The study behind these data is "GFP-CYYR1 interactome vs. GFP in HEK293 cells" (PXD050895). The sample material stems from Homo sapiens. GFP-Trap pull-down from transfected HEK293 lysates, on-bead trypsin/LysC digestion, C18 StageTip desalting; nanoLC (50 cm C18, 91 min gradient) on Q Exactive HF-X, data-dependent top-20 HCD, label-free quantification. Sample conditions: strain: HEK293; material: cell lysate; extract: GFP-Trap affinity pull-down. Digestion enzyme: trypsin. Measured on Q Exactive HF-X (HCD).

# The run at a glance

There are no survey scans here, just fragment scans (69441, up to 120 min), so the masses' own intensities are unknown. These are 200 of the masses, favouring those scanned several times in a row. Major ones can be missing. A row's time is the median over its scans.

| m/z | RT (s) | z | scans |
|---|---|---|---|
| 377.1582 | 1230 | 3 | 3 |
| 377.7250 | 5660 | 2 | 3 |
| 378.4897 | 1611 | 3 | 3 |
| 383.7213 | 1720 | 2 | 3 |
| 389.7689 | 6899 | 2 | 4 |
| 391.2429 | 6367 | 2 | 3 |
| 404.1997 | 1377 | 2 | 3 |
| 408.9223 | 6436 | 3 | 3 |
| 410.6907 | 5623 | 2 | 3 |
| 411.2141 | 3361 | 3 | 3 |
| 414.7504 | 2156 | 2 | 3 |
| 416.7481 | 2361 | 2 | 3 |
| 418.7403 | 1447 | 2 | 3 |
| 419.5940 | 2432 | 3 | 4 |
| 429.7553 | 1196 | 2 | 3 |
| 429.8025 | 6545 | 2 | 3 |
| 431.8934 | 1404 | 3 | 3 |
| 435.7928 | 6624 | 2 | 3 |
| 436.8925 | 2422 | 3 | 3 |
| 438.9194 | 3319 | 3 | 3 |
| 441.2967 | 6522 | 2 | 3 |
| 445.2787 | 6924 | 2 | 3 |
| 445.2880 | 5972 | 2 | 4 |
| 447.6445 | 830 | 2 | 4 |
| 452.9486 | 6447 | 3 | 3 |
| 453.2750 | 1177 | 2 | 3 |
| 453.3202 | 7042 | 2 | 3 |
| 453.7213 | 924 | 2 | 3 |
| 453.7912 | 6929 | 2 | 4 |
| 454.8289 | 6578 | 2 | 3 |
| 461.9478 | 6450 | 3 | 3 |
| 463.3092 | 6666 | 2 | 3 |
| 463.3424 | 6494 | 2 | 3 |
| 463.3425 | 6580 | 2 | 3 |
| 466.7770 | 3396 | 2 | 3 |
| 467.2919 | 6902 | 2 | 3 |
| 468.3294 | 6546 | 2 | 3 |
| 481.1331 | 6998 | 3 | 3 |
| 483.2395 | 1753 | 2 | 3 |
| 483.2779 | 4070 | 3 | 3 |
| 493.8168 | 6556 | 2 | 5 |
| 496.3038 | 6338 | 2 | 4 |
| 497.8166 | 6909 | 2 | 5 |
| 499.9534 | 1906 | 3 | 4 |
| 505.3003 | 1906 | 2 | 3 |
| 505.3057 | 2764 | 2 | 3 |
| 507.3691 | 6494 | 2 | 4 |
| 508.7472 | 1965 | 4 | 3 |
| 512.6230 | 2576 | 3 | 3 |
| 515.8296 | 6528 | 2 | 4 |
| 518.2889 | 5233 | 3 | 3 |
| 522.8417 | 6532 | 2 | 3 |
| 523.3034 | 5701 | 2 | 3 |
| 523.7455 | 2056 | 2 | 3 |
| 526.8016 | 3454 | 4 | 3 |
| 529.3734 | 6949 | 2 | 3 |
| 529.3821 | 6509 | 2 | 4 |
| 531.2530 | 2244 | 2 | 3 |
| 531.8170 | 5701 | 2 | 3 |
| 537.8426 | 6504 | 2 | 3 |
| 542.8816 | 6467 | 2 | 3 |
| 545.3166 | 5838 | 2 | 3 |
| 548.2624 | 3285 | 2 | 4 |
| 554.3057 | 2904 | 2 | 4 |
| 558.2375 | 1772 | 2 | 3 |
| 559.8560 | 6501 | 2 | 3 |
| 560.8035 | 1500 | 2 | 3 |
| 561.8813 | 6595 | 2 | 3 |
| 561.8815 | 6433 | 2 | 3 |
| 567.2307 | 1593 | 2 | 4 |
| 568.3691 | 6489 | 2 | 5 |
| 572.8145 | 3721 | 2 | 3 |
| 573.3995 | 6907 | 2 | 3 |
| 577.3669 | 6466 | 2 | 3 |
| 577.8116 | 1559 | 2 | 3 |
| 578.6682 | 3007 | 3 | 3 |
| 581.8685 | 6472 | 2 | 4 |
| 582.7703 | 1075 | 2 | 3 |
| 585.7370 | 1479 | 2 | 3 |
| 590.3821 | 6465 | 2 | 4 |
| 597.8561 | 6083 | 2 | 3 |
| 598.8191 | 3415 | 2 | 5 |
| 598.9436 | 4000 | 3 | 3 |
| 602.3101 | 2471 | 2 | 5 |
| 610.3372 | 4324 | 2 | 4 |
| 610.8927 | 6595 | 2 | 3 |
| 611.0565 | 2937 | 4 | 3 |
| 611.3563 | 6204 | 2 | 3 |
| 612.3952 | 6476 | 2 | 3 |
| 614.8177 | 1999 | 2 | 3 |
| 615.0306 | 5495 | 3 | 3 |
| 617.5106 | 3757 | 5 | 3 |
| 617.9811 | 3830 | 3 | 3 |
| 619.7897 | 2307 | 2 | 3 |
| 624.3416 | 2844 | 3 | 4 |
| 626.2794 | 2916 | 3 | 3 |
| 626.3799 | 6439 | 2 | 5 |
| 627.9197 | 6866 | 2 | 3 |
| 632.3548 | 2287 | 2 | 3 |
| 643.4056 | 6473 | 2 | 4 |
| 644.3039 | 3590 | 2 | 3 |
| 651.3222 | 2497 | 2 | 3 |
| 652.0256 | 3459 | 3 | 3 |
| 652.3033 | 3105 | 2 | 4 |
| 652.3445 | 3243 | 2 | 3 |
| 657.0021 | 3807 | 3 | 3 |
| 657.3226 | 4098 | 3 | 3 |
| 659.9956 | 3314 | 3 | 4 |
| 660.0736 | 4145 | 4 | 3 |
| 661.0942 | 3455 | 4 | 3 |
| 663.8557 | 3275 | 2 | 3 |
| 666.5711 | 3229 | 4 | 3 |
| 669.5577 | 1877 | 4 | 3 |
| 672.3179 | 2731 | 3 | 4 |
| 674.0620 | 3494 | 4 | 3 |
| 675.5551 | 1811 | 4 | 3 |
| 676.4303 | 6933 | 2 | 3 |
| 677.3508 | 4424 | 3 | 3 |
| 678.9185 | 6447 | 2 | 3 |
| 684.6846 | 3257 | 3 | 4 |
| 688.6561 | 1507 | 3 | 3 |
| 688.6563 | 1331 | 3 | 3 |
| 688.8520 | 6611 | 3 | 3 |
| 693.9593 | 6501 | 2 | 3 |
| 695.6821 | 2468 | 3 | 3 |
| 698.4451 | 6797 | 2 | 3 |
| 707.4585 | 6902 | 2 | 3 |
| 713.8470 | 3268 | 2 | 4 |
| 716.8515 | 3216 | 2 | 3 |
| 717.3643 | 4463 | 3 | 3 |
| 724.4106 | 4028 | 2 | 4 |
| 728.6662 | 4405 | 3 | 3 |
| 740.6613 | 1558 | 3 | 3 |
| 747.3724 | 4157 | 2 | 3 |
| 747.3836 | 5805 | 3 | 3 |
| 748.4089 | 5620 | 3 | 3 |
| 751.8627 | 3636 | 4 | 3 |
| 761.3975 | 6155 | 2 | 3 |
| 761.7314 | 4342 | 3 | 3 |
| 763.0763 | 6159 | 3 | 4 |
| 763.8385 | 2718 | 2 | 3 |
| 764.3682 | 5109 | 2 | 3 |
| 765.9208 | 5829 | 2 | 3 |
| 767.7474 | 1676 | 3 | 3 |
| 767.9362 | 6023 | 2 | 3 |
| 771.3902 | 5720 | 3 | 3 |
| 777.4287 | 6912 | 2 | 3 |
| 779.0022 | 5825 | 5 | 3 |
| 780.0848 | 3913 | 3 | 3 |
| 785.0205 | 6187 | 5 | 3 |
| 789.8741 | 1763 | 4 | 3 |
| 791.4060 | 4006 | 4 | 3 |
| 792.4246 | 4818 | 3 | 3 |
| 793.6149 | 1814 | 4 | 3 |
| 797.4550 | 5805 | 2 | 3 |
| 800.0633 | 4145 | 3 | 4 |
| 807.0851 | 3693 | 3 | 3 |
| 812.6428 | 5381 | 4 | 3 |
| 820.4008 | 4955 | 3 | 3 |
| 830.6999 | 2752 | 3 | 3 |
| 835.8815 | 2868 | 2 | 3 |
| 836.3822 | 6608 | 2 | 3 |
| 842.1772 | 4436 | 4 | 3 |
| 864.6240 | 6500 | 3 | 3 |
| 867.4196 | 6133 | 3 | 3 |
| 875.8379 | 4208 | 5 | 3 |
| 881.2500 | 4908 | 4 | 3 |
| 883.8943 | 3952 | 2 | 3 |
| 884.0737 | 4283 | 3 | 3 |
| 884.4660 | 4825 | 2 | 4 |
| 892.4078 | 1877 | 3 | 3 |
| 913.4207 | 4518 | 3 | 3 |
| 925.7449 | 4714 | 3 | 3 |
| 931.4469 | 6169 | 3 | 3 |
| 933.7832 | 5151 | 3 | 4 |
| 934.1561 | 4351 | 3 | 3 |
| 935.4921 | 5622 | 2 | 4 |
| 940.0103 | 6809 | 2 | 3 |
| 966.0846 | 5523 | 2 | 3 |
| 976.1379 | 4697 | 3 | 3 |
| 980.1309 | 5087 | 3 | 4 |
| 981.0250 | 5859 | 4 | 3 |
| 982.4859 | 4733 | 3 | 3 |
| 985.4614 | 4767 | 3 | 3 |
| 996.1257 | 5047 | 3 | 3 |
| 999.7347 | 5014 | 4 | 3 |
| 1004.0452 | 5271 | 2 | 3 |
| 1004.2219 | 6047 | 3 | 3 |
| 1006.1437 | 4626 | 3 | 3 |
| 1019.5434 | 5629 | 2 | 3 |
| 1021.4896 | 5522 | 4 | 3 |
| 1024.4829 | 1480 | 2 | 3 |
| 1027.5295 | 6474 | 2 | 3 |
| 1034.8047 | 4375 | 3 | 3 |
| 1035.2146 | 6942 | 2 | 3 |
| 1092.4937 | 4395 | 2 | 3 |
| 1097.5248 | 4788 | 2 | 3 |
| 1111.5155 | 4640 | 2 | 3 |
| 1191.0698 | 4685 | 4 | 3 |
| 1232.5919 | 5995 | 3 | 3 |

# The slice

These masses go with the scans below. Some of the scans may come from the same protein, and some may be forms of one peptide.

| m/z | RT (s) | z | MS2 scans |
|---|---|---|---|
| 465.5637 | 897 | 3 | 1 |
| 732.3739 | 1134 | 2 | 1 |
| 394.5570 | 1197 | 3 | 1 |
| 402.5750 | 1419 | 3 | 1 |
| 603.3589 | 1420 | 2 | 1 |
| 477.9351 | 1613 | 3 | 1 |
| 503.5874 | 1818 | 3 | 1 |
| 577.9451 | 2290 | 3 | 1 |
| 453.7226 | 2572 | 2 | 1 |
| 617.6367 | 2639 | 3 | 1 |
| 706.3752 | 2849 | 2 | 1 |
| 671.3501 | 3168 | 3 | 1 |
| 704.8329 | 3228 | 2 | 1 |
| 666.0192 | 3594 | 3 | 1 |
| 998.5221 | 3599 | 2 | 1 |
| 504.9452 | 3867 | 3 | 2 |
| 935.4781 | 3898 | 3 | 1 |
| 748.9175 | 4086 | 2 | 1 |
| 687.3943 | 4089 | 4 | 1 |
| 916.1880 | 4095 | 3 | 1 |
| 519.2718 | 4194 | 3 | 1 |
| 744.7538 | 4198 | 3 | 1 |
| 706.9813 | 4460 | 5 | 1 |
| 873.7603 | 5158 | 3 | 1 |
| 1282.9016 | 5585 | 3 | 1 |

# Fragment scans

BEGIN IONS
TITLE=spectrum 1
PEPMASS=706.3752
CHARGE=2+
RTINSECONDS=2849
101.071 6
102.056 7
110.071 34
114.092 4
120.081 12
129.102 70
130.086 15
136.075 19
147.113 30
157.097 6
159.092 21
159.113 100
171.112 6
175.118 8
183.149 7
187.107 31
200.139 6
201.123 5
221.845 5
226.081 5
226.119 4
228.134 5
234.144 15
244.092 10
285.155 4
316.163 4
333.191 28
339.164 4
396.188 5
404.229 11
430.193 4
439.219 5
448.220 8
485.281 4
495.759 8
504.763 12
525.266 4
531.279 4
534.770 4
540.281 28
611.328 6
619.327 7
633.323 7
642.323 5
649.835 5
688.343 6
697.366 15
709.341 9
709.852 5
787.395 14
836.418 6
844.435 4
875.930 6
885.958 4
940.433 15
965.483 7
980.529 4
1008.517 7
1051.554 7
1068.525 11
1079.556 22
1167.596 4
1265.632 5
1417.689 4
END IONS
Best match: IGSGGREHTLAWK
Match confidence: firm
Protein: Trifunctional purine biosynthetic protein adenosine-3 (GART, P22102)
Ions assigned:
m/z 102.056: imm. E
m/z 110.071: imm. H
m/z 129.102: y1-18
m/z 130.086: y1-17
m/z 147.113: y1
m/z 159.092: imm. W
m/z 171.112: b2
m/z 316.163: y2-17
m/z 333.191: y2
m/z 404.229: y3
m/z 439.219: b9-18^2
m/z 448.220: b9^2
m/z 495.759: b10-18^2
m/z 504.763: b10^2
m/z 531.279: b11-18^2
m/z 540.281: b11^2
m/z 633.323: b12^2
m/z 649.835: y12^2
m/z 697.366: parent-18^2
m/z 980.529: a10
m/z 1008.517: b10
m/z 1051.554: a11
m/z 1079.556: b11
m/z 1265.632: b12

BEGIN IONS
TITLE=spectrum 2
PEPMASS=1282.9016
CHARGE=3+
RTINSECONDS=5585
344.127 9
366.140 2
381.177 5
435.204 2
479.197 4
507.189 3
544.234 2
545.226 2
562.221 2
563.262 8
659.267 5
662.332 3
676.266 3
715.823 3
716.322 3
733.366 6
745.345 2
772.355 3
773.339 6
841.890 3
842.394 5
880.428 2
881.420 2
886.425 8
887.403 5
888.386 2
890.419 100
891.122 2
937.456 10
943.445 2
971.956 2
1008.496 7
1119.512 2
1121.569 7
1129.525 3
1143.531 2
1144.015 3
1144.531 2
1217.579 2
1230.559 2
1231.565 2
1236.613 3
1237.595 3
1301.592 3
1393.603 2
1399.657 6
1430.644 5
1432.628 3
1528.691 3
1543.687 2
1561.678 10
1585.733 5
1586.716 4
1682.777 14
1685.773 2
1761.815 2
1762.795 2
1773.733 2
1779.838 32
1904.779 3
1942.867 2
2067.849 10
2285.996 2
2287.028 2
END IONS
Best match: ACGKAGCALLGGET(-18.01)AEM(+15.99)PDMYPPGEYDLAGFAVGAMER
Match confidence: speculative
Alternative assignments: ACGKAGCALLGGE(-18.01)TAEM(+15.99)PDMYPPGEYDLAGFAVGAMER, speculative; ACGKAGCALLGGETAE(-18.01)M(+15.99)PDMYPPGEYDLAGFAVGAMER, speculative
Protein: Trifunctional purine biosynthetic protein adenosine-3 (GART, P22102), if the peptide is right
Ions assigned under the best match:
m/z 344.127: PDM internal
m/z 381.177: PPGE internal
m/z 435.204: y3
m/z 507.189: PDMY internal
m/z 563.262: y5
m/z 659.267: PPGEYD internal
m/z 662.332: y6
m/z 733.366: y7
m/z 841.890: y16^2
m/z 842.394: y16^2 iso1
m/z 880.428: y8
m/z 881.420: y17-18^2
m/z 890.419: y17^2
m/z 937.456: y9
m/z 971.956: y18^2
m/z 1008.496: y10
m/z 1121.569: y11
m/z 1143.531: y21^2
m/z 1236.613: y12
m/z 1399.657: y13
m/z 1528.691: y14
m/z 1543.687: b17-18
m/z 1561.678: b17
m/z 1585.733: y15
m/z 1682.777: y16
m/z 1761.815: y17-18
m/z 1762.795: y17-17
m/z 1773.733: b19
m/z 1779.838: y17
m/z 1904.779: b20
m/z 1942.867: y18
m/z 2067.849: b21
m/z 2285.996: y21

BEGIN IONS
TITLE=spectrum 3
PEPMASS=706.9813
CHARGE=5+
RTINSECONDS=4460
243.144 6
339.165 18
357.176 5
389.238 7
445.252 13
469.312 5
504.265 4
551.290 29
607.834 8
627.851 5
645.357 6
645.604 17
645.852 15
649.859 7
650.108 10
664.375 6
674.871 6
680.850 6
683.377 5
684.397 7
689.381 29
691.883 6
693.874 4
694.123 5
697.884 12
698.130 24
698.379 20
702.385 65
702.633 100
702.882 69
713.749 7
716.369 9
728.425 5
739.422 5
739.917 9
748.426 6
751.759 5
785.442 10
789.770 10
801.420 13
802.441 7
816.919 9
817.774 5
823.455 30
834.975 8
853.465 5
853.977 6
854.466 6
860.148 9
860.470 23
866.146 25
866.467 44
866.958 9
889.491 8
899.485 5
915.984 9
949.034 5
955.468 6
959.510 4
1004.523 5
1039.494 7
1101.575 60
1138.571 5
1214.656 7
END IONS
Best match: DQKLPHLERITEGDVVVGIASSGLHSNGFSLVR
Match confidence: tentative
Protein: Trifunctional purine biosynthetic protein adenosine-3 (GART, P22102), if the peptide is right
Ions assigned:
m/z 680.850: y13^2
m/z 716.369: y14^2
m/z 801.420: y16^2
m/z 816.919: b14^2
m/z 915.984: b16^2

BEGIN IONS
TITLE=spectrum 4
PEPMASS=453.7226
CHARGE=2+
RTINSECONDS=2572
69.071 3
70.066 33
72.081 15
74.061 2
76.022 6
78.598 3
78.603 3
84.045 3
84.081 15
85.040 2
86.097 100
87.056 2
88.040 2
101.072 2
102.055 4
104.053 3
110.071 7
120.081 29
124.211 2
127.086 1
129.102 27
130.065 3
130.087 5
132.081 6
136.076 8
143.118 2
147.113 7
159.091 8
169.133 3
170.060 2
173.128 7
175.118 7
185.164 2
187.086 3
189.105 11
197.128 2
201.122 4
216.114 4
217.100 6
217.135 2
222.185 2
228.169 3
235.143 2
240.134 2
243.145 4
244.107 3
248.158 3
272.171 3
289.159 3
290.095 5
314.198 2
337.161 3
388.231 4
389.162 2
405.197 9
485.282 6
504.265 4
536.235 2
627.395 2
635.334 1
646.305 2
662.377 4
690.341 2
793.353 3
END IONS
Best match: ICWVKEE
Match confidence: good
Protein: Trifunctional purine biosynthetic protein adenosine-3 (GART, P22102)
Ions assigned:
m/z 72.081: imm. V
m/z 84.045: imm. E-18
m/z 84.081: imm. K-17
m/z 86.097: imm. L/I
m/z 102.055: imm. E
m/z 159.091: imm. W
m/z 189.105: a2
m/z 217.100: b2
m/z 337.161: y5-17^2
m/z 389.162: CWV internal
m/z 405.197: y3
m/z 504.265: y4
m/z 690.341: y5
m/z 793.353: y6

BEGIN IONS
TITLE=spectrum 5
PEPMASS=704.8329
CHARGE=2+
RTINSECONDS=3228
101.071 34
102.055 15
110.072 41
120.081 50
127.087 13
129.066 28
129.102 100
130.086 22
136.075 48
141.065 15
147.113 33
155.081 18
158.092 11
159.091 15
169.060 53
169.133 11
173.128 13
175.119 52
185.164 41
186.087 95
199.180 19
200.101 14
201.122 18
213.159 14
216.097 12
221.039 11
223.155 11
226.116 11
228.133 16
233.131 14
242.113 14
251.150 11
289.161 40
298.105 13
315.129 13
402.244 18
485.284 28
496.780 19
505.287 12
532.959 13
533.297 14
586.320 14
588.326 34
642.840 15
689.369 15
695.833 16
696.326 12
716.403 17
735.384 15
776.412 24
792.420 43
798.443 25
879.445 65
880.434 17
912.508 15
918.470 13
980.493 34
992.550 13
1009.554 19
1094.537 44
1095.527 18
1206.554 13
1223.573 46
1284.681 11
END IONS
Best match: GQENTSGFWLNR
Match confidence: firm
Protein: Mitogen-activated protein kinase kinase kinase 4 (MAP3K4, Q9Y6R4)
Ions assigned:
m/z 101.071: imm. Q
m/z 102.055: imm. E
m/z 120.081: imm. F
m/z 158.092: a2
m/z 159.091: imm. W
m/z 169.060: b2-17
m/z 175.119: y1
m/z 186.087: b2
m/z 216.097: NT internal
m/z 228.133: LN internal
m/z 289.161: y2
m/z 298.105: b3-17
m/z 315.129: b3
m/z 402.244: y3
m/z 588.326: y4
m/z 695.833: parent-18^2
m/z 696.326: parent-17^2
m/z 735.384: y5
m/z 792.420: y6
m/z 879.445: y7
m/z 980.493: y8
m/z 1094.537: y9
m/z 1206.554: y10-17
m/z 1223.573: y10

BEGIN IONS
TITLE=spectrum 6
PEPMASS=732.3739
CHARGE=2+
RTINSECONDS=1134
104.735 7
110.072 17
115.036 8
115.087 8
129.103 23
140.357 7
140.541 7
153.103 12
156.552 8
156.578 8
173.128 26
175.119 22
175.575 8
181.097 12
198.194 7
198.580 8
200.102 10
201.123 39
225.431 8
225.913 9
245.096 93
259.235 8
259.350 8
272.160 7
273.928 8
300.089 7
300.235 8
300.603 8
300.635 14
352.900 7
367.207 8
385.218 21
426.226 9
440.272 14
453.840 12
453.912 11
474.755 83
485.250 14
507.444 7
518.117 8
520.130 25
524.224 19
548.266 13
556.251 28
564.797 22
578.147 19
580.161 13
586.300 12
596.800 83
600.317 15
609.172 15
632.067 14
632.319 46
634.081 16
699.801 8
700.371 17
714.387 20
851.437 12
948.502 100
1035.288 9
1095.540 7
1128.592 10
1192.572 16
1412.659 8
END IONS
Best match: TVAPM(+15.99)PPAQDHKR
Match confidence: firm
Protein: Trifunctional purine biosynthetic protein adenosine-3 (GART, P22102)
Ions assigned:
m/z 110.072: imm. H
m/z 173.128: a2
m/z 175.119: y1
m/z 200.102: AQ internal
m/z 201.123: b2
m/z 245.096: PM(+15.99) internal
m/z 272.160: b3
m/z 426.226: y7^2
m/z 440.272: y3
m/z 474.755: y8^2
m/z 548.266: y9^2
m/z 564.797: y10-64^2
m/z 596.800: y10^2
m/z 600.317: y11-64^2
m/z 632.319: y11^2
m/z 700.371: parent-64^2
m/z 851.437: y7
m/z 948.502: y8
m/z 1095.540: y9
m/z 1128.592: y10-64
m/z 1192.572: y10

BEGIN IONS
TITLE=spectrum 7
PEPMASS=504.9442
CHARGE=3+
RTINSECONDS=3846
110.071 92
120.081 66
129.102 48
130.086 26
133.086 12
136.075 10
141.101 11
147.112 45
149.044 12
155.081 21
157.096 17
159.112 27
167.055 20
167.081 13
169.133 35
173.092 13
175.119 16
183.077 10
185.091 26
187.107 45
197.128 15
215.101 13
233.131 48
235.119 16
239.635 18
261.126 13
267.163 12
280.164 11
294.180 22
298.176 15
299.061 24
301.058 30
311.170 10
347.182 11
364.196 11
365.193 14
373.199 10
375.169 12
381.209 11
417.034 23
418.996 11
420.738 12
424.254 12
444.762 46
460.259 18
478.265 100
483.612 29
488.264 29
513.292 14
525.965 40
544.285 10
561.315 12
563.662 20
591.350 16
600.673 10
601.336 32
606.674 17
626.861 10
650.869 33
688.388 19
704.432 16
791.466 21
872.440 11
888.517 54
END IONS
Best match: M(+15.99)LNIHPSLLPSFK
Match confidence: firm
Protein: Trifunctional purine biosynthetic protein adenosine-3 (GART, P22102)
Ions assigned:
m/z 110.071: imm. H
m/z 120.081: imm. F
m/z 129.102: y1-18
m/z 130.086: y1-17
m/z 147.112: y1
m/z 157.096: PS-28 internal
m/z 167.081: PS-18 internal
m/z 185.091: PS internal
m/z 197.128: b2-64
m/z 233.131: a2
m/z 235.119: HP internal
m/z 239.635: y4^2
m/z 261.126: b2
m/z 280.164: PSL-18 internal
m/z 294.180: y2
m/z 298.176: PSL internal
m/z 311.170: b3-64
m/z 365.193: NIH internal
m/z 375.169: b3
m/z 381.209: y3
m/z 424.254: b4-64
m/z 444.762: y8^2
m/z 460.259: y4-18
m/z 478.265: y4
m/z 483.612: parent-64^3
m/z 513.292: y9^2
m/z 561.315: y10-17^2
m/z 591.350: y5
m/z 626.861: y11^2
m/z 704.432: y6
m/z 791.466: y7
m/z 888.517: y8

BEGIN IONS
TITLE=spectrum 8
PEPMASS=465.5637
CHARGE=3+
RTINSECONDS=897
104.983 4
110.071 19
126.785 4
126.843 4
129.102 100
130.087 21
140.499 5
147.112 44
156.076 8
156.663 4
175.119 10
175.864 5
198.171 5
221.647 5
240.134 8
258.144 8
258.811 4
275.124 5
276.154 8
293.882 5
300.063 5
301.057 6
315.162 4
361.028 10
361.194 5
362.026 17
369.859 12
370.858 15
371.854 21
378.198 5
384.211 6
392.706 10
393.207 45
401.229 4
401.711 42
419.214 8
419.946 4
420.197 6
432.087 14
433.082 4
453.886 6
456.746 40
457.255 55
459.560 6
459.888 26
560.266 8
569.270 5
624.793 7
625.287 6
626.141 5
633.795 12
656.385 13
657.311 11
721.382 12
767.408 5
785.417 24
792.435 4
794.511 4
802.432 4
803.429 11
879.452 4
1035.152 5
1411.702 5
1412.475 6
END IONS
Best match: KEEESAGGTKGSSK
Match confidence: firm
Protein: NEDD8-conjugating enzyme Ubc12 (UBE2M, P61081)
Ions assigned:
m/z 129.102: y1-18
m/z 130.087: y1-17
m/z 147.112: y1
m/z 240.134: b2-18
m/z 258.144: b2
m/z 361.194: y8^2
m/z 378.198: y4
m/z 459.560: parent-18^3
m/z 459.888: parent-17^3
m/z 560.266: y12-18^2
m/z 569.270: y12^2
m/z 624.793: b13^2
m/z 625.287: y13-17^2
m/z 633.795: y13^2
m/z 721.382: y8
m/z 879.452: y10

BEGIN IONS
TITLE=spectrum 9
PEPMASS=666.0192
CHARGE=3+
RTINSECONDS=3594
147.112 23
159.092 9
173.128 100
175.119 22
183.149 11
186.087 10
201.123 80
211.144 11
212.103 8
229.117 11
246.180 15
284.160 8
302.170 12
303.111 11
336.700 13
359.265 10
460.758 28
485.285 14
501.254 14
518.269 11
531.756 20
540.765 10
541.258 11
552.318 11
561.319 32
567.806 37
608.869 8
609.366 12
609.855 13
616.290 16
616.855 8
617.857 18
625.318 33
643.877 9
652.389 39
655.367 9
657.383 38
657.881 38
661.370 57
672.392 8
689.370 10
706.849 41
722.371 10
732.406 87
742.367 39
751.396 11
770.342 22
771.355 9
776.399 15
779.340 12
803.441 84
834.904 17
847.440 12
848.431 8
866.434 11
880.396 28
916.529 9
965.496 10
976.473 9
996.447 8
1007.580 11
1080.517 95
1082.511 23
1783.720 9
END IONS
Best match: SLTYKESGVDIAAGNMLVK
Match confidence: firm
Protein: Trifunctional purine biosynthetic protein adenosine-3 (GART, P22102)
Ions assigned:
m/z 147.112: y1
m/z 173.128: a2
m/z 201.123: b2
m/z 229.117: DI internal
m/z 246.180: y2
m/z 284.160: b3-18
m/z 302.170: b3
m/z 303.111: GNM internal
m/z 359.265: y3
m/z 531.756: b10-18^2
m/z 540.765: b10^2
m/z 661.370: y6
m/z 722.371: b6
m/z 732.406: y7
m/z 803.441: y8
m/z 916.529: y9
m/z 965.496: b9
m/z 1080.517: b10

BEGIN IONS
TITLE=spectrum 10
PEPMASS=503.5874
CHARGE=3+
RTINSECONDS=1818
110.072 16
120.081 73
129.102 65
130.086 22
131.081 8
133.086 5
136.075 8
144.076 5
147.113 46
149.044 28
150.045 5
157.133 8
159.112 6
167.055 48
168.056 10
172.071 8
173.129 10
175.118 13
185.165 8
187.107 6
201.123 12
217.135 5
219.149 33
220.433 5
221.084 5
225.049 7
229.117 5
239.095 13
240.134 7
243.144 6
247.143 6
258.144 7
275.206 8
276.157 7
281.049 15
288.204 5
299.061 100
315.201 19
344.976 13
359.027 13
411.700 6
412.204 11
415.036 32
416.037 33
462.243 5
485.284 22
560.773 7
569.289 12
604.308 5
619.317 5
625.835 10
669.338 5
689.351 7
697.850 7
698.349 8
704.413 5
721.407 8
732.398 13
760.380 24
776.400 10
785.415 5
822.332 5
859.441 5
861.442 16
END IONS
Best match: NGSLTNHFSFEKK
Match confidence: firm
Protein: Trifunctional purine biosynthetic protein adenosine-3 (GART, P22102)
Ions assigned:
m/z 110.072: imm. H
m/z 120.081: imm. F
m/z 129.102: y1-18
m/z 130.086: y1-17
m/z 144.076: a2
m/z 147.113: y1
m/z 172.071: b2
m/z 240.134: GSL-18 internal
m/z 258.144: GSL internal
m/z 275.206: y2
m/z 560.773: y9-17^2
m/z 569.289: y9^2
m/z 625.835: y10^2
m/z 669.338: y11^2
m/z 689.351: y12-17^2
m/z 697.850: y12^2
m/z 698.349: y12^2 iso1
m/z 785.415: y6

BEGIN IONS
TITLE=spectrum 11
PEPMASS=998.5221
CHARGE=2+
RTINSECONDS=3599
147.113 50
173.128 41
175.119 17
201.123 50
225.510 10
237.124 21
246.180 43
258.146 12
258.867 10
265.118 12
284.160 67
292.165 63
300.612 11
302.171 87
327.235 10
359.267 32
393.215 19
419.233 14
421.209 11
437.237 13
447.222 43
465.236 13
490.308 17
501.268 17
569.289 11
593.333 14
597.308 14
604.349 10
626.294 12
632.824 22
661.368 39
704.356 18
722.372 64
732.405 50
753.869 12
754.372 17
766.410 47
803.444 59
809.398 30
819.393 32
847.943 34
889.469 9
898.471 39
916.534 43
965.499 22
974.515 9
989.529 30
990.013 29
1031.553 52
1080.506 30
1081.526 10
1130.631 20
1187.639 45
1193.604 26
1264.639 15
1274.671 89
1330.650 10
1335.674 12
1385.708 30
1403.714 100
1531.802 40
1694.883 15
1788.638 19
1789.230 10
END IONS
The same neutral mass as scan 9, at another charge and at about the same time. The peaks in common include scan 9's b10, y1, y2, y3, y6, y7, y8 and y9.
Best match: SLTYKESGVDIAAGNMLVK
Match confidence: firm
Protein: Trifunctional purine biosynthetic protein adenosine-3 (GART, P22102)
Ions assigned:
m/z 147.113: y1
m/z 173.128: a2
m/z 201.123: b2
m/z 237.124: TY-28 internal
m/z 246.180: y2
m/z 258.146: KE internal
m/z 265.118: TY internal
m/z 284.160: b3-18
m/z 292.165: YK internal
m/z 302.171: b3
m/z 359.267: y3
m/z 393.215: TYK internal
m/z 421.209: YKE internal
m/z 437.237: a4
m/z 447.222: b4-18
m/z 465.236: b4
m/z 490.308: y4
m/z 593.333: b5
m/z 597.308: b11^2
m/z 604.349: y5
m/z 632.824: b12^2
m/z 661.368: y6
m/z 704.356: b6-18
m/z 722.372: b6
m/z 732.405: y7
m/z 753.869: b15^2
m/z 754.372: b15^2 iso1
m/z 766.410: y15^2
m/z 803.444: y8
m/z 809.398: b7
m/z 819.393: b16^2
m/z 847.943: y16^2
m/z 889.469: y17-18^2
m/z 898.471: y17^2
m/z 916.534: y9
m/z 965.499: b9
m/z 989.529: parent-18^2
m/z 990.013: parent-17^2
m/z 1031.553: y10
m/z 1080.506: b10
m/z 1130.631: y11
m/z 1187.639: y12
m/z 1193.604: b11
m/z 1264.639: b12
m/z 1274.671: y13
m/z 1335.674: b13
m/z 1385.708: y14-18
m/z 1403.714: y14
m/z 1531.802: y15
m/z 1694.883: y16

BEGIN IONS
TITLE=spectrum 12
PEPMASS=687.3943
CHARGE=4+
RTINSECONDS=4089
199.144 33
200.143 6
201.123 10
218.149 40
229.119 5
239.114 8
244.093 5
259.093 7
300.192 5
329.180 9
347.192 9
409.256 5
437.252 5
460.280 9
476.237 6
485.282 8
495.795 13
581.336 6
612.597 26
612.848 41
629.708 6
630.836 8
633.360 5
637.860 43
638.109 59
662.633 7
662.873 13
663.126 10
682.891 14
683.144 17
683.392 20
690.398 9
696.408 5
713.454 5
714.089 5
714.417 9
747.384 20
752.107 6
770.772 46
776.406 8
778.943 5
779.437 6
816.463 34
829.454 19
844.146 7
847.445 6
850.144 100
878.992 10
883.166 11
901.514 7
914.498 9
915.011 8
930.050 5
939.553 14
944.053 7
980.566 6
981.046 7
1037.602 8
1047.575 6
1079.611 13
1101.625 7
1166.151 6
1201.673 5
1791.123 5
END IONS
Best match: VVTHGGRVLAVTAIRENLISALEEAK
Match confidence: firm
Protein: Trifunctional purine biosynthetic protein adenosine-3 (GART, P22102)
Ions assigned:
m/z 199.144: b2
m/z 201.123: y2-17
m/z 218.149: y2
m/z 239.114: TH internal
m/z 244.093: EN internal
m/z 259.093: EE internal
m/z 300.192: b3
m/z 329.180: y3-18
m/z 347.192: y3
m/z 409.256: a4
m/z 437.252: b4
m/z 460.280: b9^2
m/z 476.237: y4
m/z 495.795: b10^2
m/z 612.597: y23^4
m/z 612.848: y23^4 iso1
m/z 629.708: b18^3
m/z 637.860: y24^4
m/z 638.109: y24^4 iso1
m/z 682.891: parent-18^4
m/z 683.144: parent-17^4
m/z 683.392: parent-17^4 iso1
m/z 696.408: b20^3
m/z 747.384: y7
m/z 770.772: y22^3
m/z 778.943: y14^2
m/z 816.463: y23^3
m/z 829.454: y15^2
m/z 850.144: y24^3
m/z 878.992: y16^2
m/z 883.166: y25^3
m/z 914.498: y17^2
m/z 944.053: b18^2
m/z 1079.611: b21^2

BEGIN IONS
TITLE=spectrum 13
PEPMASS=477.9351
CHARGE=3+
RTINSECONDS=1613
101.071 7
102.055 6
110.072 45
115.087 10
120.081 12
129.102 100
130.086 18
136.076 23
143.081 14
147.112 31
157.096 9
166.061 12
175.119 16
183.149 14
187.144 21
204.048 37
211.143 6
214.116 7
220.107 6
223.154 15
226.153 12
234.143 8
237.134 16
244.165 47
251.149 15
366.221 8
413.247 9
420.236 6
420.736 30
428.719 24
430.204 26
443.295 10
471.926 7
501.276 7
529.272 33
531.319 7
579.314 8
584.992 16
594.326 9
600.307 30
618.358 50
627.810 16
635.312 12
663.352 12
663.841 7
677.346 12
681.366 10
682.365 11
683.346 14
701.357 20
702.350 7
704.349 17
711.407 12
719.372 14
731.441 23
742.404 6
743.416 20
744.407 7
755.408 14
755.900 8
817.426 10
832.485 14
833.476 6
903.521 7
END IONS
Best match: RGDTVATLSERVK
Match confidence: firm
Protein: Trifunctional purine biosynthetic protein adenosine-3 (GART, P22102)
Ions assigned:
m/z 102.055: imm. E
m/z 129.102: y1-18
m/z 130.086: y1-17
m/z 147.112: y1
m/z 366.221: y6^2
m/z 430.204: b4
m/z 471.926: parent-18^3
m/z 501.276: a5
m/z 529.272: b5
m/z 531.319: y4
m/z 600.307: b6
m/z 618.358: y5
m/z 683.346: b7-18
m/z 701.357: b7
m/z 731.441: y6
m/z 832.485: y7
m/z 903.521: y8

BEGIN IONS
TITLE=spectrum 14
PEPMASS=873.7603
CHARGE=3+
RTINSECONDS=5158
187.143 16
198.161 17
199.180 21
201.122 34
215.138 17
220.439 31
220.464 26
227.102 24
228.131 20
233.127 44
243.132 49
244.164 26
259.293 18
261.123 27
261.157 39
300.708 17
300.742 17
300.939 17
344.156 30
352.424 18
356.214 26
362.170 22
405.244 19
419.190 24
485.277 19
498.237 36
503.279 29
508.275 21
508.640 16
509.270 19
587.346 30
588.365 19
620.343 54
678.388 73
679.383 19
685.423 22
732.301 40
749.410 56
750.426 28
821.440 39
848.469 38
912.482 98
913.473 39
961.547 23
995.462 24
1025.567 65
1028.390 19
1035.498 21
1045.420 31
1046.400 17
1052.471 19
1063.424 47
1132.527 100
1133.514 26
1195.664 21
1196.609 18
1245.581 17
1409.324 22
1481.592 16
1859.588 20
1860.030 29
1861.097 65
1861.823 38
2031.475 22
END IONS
Best match: TVDGM(+15.99)QQEGTPYTGILYAGIM(+15.99)LTK
Match confidence: good
Protein: Trifunctional purine biosynthetic protein adenosine-3 (GART, P22102)
Ions assigned:
m/z 201.122: b2
m/z 344.156: TPY-18 internal
m/z 362.170: TPY internal
m/z 419.190: GTPY internal
m/z 508.275: y4
m/z 678.388: y6
m/z 685.423: y7-64
m/z 749.410: y7
m/z 912.482: y8
m/z 913.473: y17-18^2
m/z 1025.567: y9
m/z 1045.420: b10-18
m/z 1046.400: b10-17
m/z 1063.424: b10
m/z 1195.664: y11
m/z 1481.592: b14

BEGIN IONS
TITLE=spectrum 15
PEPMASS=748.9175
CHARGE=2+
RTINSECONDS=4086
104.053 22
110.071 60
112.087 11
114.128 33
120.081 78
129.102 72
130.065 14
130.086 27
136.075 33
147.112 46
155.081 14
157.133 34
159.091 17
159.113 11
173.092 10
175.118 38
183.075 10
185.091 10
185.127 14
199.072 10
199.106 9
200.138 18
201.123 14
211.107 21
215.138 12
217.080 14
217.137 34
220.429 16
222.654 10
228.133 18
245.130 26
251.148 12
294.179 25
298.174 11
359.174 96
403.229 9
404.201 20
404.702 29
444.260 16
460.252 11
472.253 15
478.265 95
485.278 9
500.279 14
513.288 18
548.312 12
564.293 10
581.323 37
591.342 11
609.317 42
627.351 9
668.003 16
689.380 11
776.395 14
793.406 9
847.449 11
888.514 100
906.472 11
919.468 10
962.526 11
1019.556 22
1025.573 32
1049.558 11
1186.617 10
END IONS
Relative to scan 7, this peptide measures about 15.99 Da lighter. The peaks in common include that scan's y1, y2, y4, y5, y8 and y9^2. Shifted by that mass: that scan's b2 to 245.130, b3 to 359.174.
Best match: MLNIHPSLLPSFK
Match confidence: firm
Protein: Trifunctional purine biosynthetic protein adenosine-3 (GART, P22102)
Ions assigned:
m/z 104.053: imm. M
m/z 110.071: imm. H
m/z 120.081: imm. F
m/z 129.102: y1-18
m/z 130.086: y1-17
m/z 147.112: y1
m/z 185.091: PS internal
m/z 200.138: LN-28 internal
m/z 201.123: SL internal
m/z 217.137: a2
m/z 228.133: LN internal
m/z 245.130: b2
m/z 251.148: IH internal
m/z 294.179: y2
m/z 298.174: PSL internal
m/z 359.174: b3
m/z 444.260: a4
m/z 460.252: y4-18
m/z 472.253: b4
m/z 478.265: y4
m/z 513.288: y9^2
m/z 581.323: a5
m/z 591.342: y5
m/z 609.317: b5
m/z 793.406: b7
m/z 888.514: y8
m/z 906.472: b8
m/z 1019.556: b9
m/z 1025.573: y9
m/z 1186.617: b11-17

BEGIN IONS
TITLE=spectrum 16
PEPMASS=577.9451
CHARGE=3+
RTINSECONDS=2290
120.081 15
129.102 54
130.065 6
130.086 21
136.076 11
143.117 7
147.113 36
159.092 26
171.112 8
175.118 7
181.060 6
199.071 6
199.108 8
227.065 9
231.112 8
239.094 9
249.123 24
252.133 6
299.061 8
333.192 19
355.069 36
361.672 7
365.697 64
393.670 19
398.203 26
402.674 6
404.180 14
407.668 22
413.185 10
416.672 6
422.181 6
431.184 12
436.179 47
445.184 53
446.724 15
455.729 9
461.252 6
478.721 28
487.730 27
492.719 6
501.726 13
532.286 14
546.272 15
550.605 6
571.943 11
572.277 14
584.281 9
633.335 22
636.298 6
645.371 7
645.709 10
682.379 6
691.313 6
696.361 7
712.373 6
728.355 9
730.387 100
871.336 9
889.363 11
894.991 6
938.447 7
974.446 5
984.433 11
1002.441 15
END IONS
Best match: EFM(+15.99)DRHGIPTAQWK
Match confidence: firm
Protein: Trifunctional purine biosynthetic protein adenosine-3 (GART, P22102)
Ions assigned:
m/z 120.081: imm. F
m/z 129.102: y1-18
m/z 130.086: y1-17
m/z 143.117: GI-28 internal
m/z 147.113: y1
m/z 159.092: imm. W
m/z 171.112: GI internal
m/z 199.108: PT internal
m/z 249.123: a2
m/z 333.192: y2
m/z 365.697: y6^2
m/z 398.203: PTAQ internal
m/z 407.668: b6-18^2
m/z 416.672: b6^2
m/z 436.179: b7-18^2
m/z 445.184: b7^2
m/z 461.252: y3
m/z 492.719: b8-18^2
m/z 501.726: b8^2
m/z 532.286: y4
m/z 571.943: parent-18^3
m/z 572.277: parent-17^3
m/z 584.281: PTAQW internal
m/z 633.335: y5
m/z 636.298: b11^2
m/z 691.313: b12-18^2
m/z 696.361: y12-64^2
m/z 712.373: y6-18
m/z 728.355: y12^2
m/z 730.387: y6
m/z 889.363: b7
m/z 938.447: b8-64
m/z 974.446: a8
m/z 984.433: b8-18
m/z 1002.441: b8

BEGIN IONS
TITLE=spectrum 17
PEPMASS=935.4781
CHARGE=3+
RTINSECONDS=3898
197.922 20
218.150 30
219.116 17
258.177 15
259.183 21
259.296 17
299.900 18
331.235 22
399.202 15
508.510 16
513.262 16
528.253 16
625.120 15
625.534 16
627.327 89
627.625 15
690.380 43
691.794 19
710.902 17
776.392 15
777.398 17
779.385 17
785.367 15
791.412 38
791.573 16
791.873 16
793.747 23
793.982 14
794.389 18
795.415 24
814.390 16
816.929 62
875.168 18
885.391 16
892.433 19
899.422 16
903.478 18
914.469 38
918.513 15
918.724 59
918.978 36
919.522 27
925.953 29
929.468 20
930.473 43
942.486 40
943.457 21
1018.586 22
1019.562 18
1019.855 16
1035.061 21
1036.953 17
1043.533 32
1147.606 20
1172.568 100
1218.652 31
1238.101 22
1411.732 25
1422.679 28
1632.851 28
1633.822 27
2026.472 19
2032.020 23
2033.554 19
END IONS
Best match: NRQEVPAFTEPDTTAEVKTPFDLAK
Match confidence: firm
Protein: Activating signal cointegrator 1 (TRIP4, Q15650)
Ions assigned:
m/z 218.150: y2
m/z 331.235: y3
m/z 399.202: b3
m/z 513.262: b9-18^2
m/z 528.253: b4
m/z 627.327: b5
m/z 690.380: y6
m/z 777.398: b7-18
m/z 785.367: b14-17^2
m/z 795.415: b7
m/z 816.929: y15^2
m/z 885.391: b16-17^2
m/z 919.522: y8
m/z 929.468: parent-18^3
m/z 942.486: b8
m/z 943.457: b17^2
m/z 1018.586: y9
m/z 1043.533: b9
m/z 1172.568: b10
m/z 1218.652: y11
m/z 1632.851: y15

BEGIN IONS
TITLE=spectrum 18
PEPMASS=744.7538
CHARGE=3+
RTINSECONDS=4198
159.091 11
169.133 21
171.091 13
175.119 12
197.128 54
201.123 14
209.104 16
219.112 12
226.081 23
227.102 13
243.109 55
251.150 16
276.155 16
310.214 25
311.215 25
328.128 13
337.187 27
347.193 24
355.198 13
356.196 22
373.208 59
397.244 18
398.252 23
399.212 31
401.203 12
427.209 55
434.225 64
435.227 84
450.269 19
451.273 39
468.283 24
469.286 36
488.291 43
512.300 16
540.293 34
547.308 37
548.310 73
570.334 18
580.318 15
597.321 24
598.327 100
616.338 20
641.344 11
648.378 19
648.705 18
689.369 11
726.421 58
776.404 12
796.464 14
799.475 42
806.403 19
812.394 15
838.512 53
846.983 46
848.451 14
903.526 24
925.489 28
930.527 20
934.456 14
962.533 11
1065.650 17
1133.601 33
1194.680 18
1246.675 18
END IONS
Best match: AFAHITGGGLLENIPRVLPEK
Match confidence: firm
Protein: Trifunctional purine biosynthetic protein adenosine-3 (GART, P22102)
Ions assigned:
m/z 219.112: b2
m/z 276.155: y2
m/z 310.214: VLP internal
m/z 355.198: y3-18
m/z 373.208: y3
m/z 399.212: a4
m/z 427.209: b4
m/z 468.283: y4-18
m/z 512.300: a5
m/z 540.293: b5
m/z 641.344: b6
m/z 648.378: y18^3
m/z 796.464: y15^2
m/z 838.512: y7
m/z 846.983: y16^2
m/z 903.526: y17^2
m/z 925.489: b10
m/z 930.527: b18^2
m/z 1065.650: y9
m/z 1194.680: y10

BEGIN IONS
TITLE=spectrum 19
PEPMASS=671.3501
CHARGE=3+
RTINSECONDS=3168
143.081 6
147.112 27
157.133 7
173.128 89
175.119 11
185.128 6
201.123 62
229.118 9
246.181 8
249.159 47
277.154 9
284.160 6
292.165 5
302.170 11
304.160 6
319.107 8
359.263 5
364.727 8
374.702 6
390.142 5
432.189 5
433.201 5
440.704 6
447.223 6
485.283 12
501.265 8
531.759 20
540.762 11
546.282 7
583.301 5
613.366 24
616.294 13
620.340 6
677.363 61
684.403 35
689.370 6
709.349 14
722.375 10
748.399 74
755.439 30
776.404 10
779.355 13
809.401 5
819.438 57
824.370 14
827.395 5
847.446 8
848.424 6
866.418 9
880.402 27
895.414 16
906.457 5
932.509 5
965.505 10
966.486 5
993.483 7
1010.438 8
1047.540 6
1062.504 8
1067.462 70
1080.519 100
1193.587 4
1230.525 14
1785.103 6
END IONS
Relative to scan 9, the neutral mass is about 15.99 Da heavier. The peaks in common include scan 9's b3, b6, b9, b10, b10^2, y1, y2 and y3. Shifted by that mass: scan 9's y6 to 677.363, y7 to 748.399, y8 to 819.438, y9 to 932.509.
Best match: SLTYKESGVDIAAGNM(+15.99)LVK
Match confidence: firm
Protein: Trifunctional purine biosynthetic protein adenosine-3 (GART, P22102)
Ions assigned:
m/z 143.081: AA internal
m/z 147.112: y1
m/z 157.133: IA-28 internal
m/z 173.128: a2
m/z 185.128: IA internal
m/z 201.123: b2
m/z 229.118: DI internal
m/z 246.181: y2
m/z 284.160: b3-18
m/z 292.165: YK internal
m/z 302.170: b3
m/z 319.107: GNM(+15.99) internal
m/z 359.263: y3
m/z 374.702: y7^2
m/z 390.142: AGNM(+15.99) internal
m/z 432.189: GNM(+15.99)L internal
m/z 447.223: b4-18
m/z 531.759: b10-18^2
m/z 540.762: b10^2
m/z 613.366: y6-64
m/z 620.340: y5
m/z 677.363: y6
m/z 684.403: y7-64
m/z 722.375: b6
m/z 748.399: y7
m/z 755.439: y8-64
m/z 809.401: b7
m/z 819.438: y8
m/z 827.395: b16^2
m/z 848.424: b8-18
m/z 866.418: b8
m/z 906.457: y17^2
m/z 932.509: y9
m/z 965.505: b9
m/z 1047.540: y10
m/z 1062.504: b10-18
m/z 1080.519: b10
m/z 1193.587: b11
Likely interfering peptide: LYGDADYLEER, charge 2, m/z 672.31; its peaks: y1 175.119, b2 277.154, y2 304.160, y3 433.201, y5 709.349, y6 824.370, y7 895.414, y8 1010.438, y9 1067.462, y10 1230.525

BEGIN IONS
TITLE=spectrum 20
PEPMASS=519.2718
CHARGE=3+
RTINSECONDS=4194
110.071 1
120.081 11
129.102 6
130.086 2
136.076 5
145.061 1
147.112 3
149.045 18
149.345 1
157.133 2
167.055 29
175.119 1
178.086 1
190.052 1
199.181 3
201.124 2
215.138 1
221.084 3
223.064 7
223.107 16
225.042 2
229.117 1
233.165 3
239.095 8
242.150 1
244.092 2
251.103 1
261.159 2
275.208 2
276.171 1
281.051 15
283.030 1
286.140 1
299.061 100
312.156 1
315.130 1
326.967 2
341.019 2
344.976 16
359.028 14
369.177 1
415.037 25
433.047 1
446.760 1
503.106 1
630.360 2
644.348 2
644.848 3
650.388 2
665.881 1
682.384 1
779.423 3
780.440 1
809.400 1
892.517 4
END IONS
Best match: SYQDAVLEDIFKK
Match confidence: firm
Protein: Peptidyl-prolyl cis-trans isomerase FKBP7 (FKBP7, Q9Y680)
Ions assigned:
m/z 120.081: imm. F
m/z 129.102: y1-18
m/z 130.086: y1-17
m/z 136.076: imm. Y
m/z 147.112: y1
m/z 223.107: a2
m/z 251.103: b2
m/z 275.208: y2
m/z 446.760: y7^2
m/z 644.348: y11-18^2
m/z 644.848: y11-17^2
m/z 650.388: y5
m/z 779.423: y6
m/z 892.517: y7

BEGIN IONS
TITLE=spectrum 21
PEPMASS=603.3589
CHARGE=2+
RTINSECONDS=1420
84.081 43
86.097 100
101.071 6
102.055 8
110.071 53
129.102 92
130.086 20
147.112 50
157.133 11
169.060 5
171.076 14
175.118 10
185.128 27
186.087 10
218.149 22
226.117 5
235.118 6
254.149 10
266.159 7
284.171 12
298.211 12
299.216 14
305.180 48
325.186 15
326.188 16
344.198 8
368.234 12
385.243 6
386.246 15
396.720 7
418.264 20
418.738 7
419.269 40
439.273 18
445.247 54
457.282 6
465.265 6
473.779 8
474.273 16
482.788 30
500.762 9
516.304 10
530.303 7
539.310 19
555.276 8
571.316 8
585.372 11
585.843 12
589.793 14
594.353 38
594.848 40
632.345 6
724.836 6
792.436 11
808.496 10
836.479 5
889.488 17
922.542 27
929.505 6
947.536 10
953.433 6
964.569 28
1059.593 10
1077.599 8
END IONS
Best match: AGIPTRVINHK
Match confidence: good
Protein: Trifunctional purine biosynthetic protein adenosine-3 (GART, P22102)
Ions assigned:
m/z 84.081: imm. K-17
m/z 86.097: imm. L/I
m/z 101.071: a2
m/z 110.071: imm. H
m/z 129.102: y1-18
m/z 130.086: y1-17
m/z 147.112: y1
m/z 266.159: y2-18
m/z 284.171: y2
m/z 473.779: y8-18^2
m/z 474.273: y8-17^2
m/z 482.788: y8^2
m/z 530.303: b10^2
m/z 594.353: parent-18^2
m/z 594.848: parent-17^2
m/z 808.496: b8
m/z 922.542: b9
m/z 947.536: y8-17
m/z 964.569: y8
m/z 1059.593: b10

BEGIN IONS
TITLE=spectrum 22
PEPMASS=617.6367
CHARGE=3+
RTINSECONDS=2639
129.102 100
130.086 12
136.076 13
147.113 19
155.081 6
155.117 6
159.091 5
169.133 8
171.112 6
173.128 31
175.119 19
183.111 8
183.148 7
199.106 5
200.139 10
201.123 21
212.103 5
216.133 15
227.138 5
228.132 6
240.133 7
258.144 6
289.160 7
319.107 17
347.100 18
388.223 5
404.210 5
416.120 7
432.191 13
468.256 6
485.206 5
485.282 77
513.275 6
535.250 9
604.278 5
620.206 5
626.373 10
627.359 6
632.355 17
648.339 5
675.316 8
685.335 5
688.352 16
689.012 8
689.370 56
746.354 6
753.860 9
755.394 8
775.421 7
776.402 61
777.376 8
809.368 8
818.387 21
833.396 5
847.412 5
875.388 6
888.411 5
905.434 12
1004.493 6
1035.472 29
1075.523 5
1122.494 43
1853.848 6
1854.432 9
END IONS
Best match: SKEEACKAVQEIMQEK
Match confidence: firm
Protein: Trifunctional purine biosynthetic protein adenosine-3 (GART, P22102)
Ions assigned:
m/z 129.102: y1-18
m/z 130.086: y1-17
m/z 147.113: y1
m/z 199.106: b2-17
m/z 216.133: b2
m/z 258.144: y2-18
m/z 404.210: y3
m/z 535.250: y4
m/z 648.339: y5
m/z 753.860: y13^2
m/z 777.376: y6
m/z 809.368: y14-18^2
m/z 818.387: y14^2
m/z 847.412: b8
m/z 888.411: y7-17
m/z 905.434: y7
m/z 1004.493: y8
m/z 1075.523: y9

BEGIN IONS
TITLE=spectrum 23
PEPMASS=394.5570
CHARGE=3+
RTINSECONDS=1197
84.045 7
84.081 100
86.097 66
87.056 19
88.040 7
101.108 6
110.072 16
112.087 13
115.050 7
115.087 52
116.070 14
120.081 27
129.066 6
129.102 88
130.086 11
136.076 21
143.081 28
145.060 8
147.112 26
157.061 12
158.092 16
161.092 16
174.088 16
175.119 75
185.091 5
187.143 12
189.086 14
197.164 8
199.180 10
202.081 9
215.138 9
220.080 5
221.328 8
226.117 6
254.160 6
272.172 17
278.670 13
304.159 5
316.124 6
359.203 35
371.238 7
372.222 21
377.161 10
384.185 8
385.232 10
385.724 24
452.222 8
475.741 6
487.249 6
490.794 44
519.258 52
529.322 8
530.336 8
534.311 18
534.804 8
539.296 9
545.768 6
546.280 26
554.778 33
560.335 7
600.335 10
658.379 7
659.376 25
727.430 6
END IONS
Best match: NSPRPMKVPR
Match confidence: firm
Protein: Mitogen-activated protein kinase kinase kinase 4 (MAP3K4, Q9Y6R4)
Ions assigned:
m/z 84.081: imm. K-17
m/z 87.056: a1
m/z 101.108: imm. K
m/z 112.087: imm. R-17
m/z 158.092: y1-17
m/z 174.088: a2
m/z 175.119: y1
m/z 202.081: b2
m/z 254.160: y2-18
m/z 272.172: y2
m/z 371.238: y3
m/z 490.794: y8^2
m/z 534.311: y9^2
m/z 727.430: y6

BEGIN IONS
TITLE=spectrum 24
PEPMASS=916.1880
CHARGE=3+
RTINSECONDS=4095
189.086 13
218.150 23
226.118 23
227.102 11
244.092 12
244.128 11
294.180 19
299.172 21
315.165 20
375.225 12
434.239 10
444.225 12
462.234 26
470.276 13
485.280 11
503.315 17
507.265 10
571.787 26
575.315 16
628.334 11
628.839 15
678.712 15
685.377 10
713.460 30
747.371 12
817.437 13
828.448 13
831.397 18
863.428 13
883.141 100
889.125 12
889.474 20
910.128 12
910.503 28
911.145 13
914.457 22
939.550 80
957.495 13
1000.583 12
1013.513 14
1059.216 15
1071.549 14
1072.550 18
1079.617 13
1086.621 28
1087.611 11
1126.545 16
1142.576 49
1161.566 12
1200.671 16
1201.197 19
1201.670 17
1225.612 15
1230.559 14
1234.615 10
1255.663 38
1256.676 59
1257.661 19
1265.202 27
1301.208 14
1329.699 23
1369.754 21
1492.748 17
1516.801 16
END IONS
The same neutral mass as scan 12, at another charge and at about the same time. The peaks in common include scan 12's b21^2, y2 and y7.
Best match: VVTHGGRVLAVTAIRENLISALEEAK
Match confidence: tentative
Protein: Trifunctional purine biosynthetic protein adenosine-3 (GART, P22102), if the peptide is right
Ions assigned:
m/z 218.150: y2
m/z 747.371: y7
m/z 910.503: parent-17^3
m/z 1000.583: b19^2
m/z 1079.617: b21^2
m/z 1087.611: y10
m/z 1200.671: b23^2
m/z 1256.676: b24-17^2
m/z 1265.202: b24^2
Likely interfering peptide: ATAAFILANEHNVALFK, charge 2, m/z 915.50; its peaks: b3 244.128, y2 294.180, b4 315.165, b5 462.234, b6 575.315, y9 1071.549, y11 1255.663

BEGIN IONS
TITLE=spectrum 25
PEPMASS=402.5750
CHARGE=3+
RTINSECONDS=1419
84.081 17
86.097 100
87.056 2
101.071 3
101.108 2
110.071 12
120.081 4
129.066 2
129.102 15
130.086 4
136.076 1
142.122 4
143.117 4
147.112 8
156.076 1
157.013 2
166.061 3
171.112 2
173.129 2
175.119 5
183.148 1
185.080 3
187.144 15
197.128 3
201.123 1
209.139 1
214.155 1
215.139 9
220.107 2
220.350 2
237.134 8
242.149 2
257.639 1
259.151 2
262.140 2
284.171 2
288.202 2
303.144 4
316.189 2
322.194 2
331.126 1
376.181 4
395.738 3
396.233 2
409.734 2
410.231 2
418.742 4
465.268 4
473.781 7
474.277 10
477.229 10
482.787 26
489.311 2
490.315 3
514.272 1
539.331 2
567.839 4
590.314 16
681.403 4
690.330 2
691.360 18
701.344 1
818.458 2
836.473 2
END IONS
Same neutral mass as scan 21, in a different charge state and at about the same time. Shared peaks include that scan's y1, y2 and y8^2.
Best match: AGIPTRVINHK
Match confidence: firm
Protein: Trifunctional purine biosynthetic protein adenosine-3 (GART, P22102)
Ions assigned:
m/z 84.081: imm. K-17
m/z 86.097: imm. L/I
m/z 87.056: imm. N
m/z 101.071: a2
m/z 101.108: imm. K
m/z 110.071: imm. H
m/z 129.066: b2
m/z 129.102: y1-18
m/z 130.086: y1-17
m/z 143.117: GI-28 internal
m/z 147.112: y1
m/z 171.112: GI internal
m/z 214.155: a3
m/z 242.149: b3
m/z 284.171: y2
m/z 322.194: y8^3
m/z 473.781: y8-18^2
m/z 474.277: y8-17^2
m/z 482.787: y8^2
m/z 539.331: y9^2
m/z 567.839: y10^2
m/z 681.403: PTRVIN internal

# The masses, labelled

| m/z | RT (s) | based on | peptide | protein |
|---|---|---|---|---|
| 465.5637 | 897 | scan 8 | KEEESAGGTKGSSK | UBE2M |
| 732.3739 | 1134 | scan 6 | TVAPM(+15.99)PPAQDHKR | GART |
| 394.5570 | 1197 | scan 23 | NSPRPMKVPR | MAP3K4 |
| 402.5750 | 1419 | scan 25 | AGIPTRVINHK | GART |
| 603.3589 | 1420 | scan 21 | AGIPTRVINHK | GART |
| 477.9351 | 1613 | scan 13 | RGDTVATLSERVK | GART |
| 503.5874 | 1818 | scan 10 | NGSLTNHFSFEKK | GART |
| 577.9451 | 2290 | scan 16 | EFM(+15.99)DRHGIPTAQWK | GART |
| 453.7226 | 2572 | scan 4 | ICWVKEE | GART |
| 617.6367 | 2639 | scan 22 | SKEEACKAVQEIMQEK | GART |
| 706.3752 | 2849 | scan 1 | IGSGGREHTLAWK | GART |
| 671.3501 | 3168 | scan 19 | SLTYKESGVDIAAGNM(+15.99)LVK | GART |
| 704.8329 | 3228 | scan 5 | GQENTSGFWLNR | MAP3K4 |
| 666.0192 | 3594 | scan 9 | SLTYKESGVDIAAGNMLVK | GART |
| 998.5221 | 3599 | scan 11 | SLTYKESGVDIAAGNMLVK | GART |
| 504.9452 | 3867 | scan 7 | M(+15.99)LNIHPSLLPSFK | GART |
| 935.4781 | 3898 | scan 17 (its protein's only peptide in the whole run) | NRQEVPAFTEPDTTAEVKTPFDLAK | TRIP4 (rests on one peptide) |
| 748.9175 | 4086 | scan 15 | MLNIHPSLLPSFK | GART |
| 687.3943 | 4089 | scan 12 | VVTHGGRVLAVTAIRENLISALEEAK | GART |
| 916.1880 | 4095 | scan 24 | VVTHGGRVLAVTAIRENLISALEEAK (uncertain) | GART, if the peptide is right |
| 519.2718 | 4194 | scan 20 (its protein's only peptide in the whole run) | SYQDAVLEDIFKK | FKBP7 (rests on one peptide) |
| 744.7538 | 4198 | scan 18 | AFAHITGGGLLENIPRVLPEK | GART |
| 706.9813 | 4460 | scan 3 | DQKLPHLERITEGDVVVGIASSGLHSNGFSLVR (uncertain) | GART, if the peptide is right |
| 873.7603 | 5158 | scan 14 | TVDGM(+15.99)QQEGTPYTGILYAGIM(+15.99)LTK | GART |
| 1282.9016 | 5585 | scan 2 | ACGKAGCALLGGET(-18.01)AEM(+15.99)PDMYPPGEYDLAGFAVGAMER (only a guess) | GART, if the peptide is right |

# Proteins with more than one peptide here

- Scans 1, 4, 6, 7, 9, 10, 11, 12, 13, 14, 15, 16, 18, 19, 21, 22 and 25: 13 peptides of Trifunctional purine biosynthetic protein adenosine-3 (GART, P22102). These scans cover residues 8-20, 112-125, 163-178, 208-220, 258-281, 379-404, 434-452, 677-697, 794-806, 856-866, 911-923, 965-977 and 1004-1010 of its 1010 residues. Scans 2, 3 and 24 may belong here too.
- Scans 5 and 23: 2 peptides of Mitogen-activated protein kinase kinase kinase 4 (MAP3K4, Q9Y6R4). These scans cover residues 248-259 and 1147-1156 of its 1608 residues.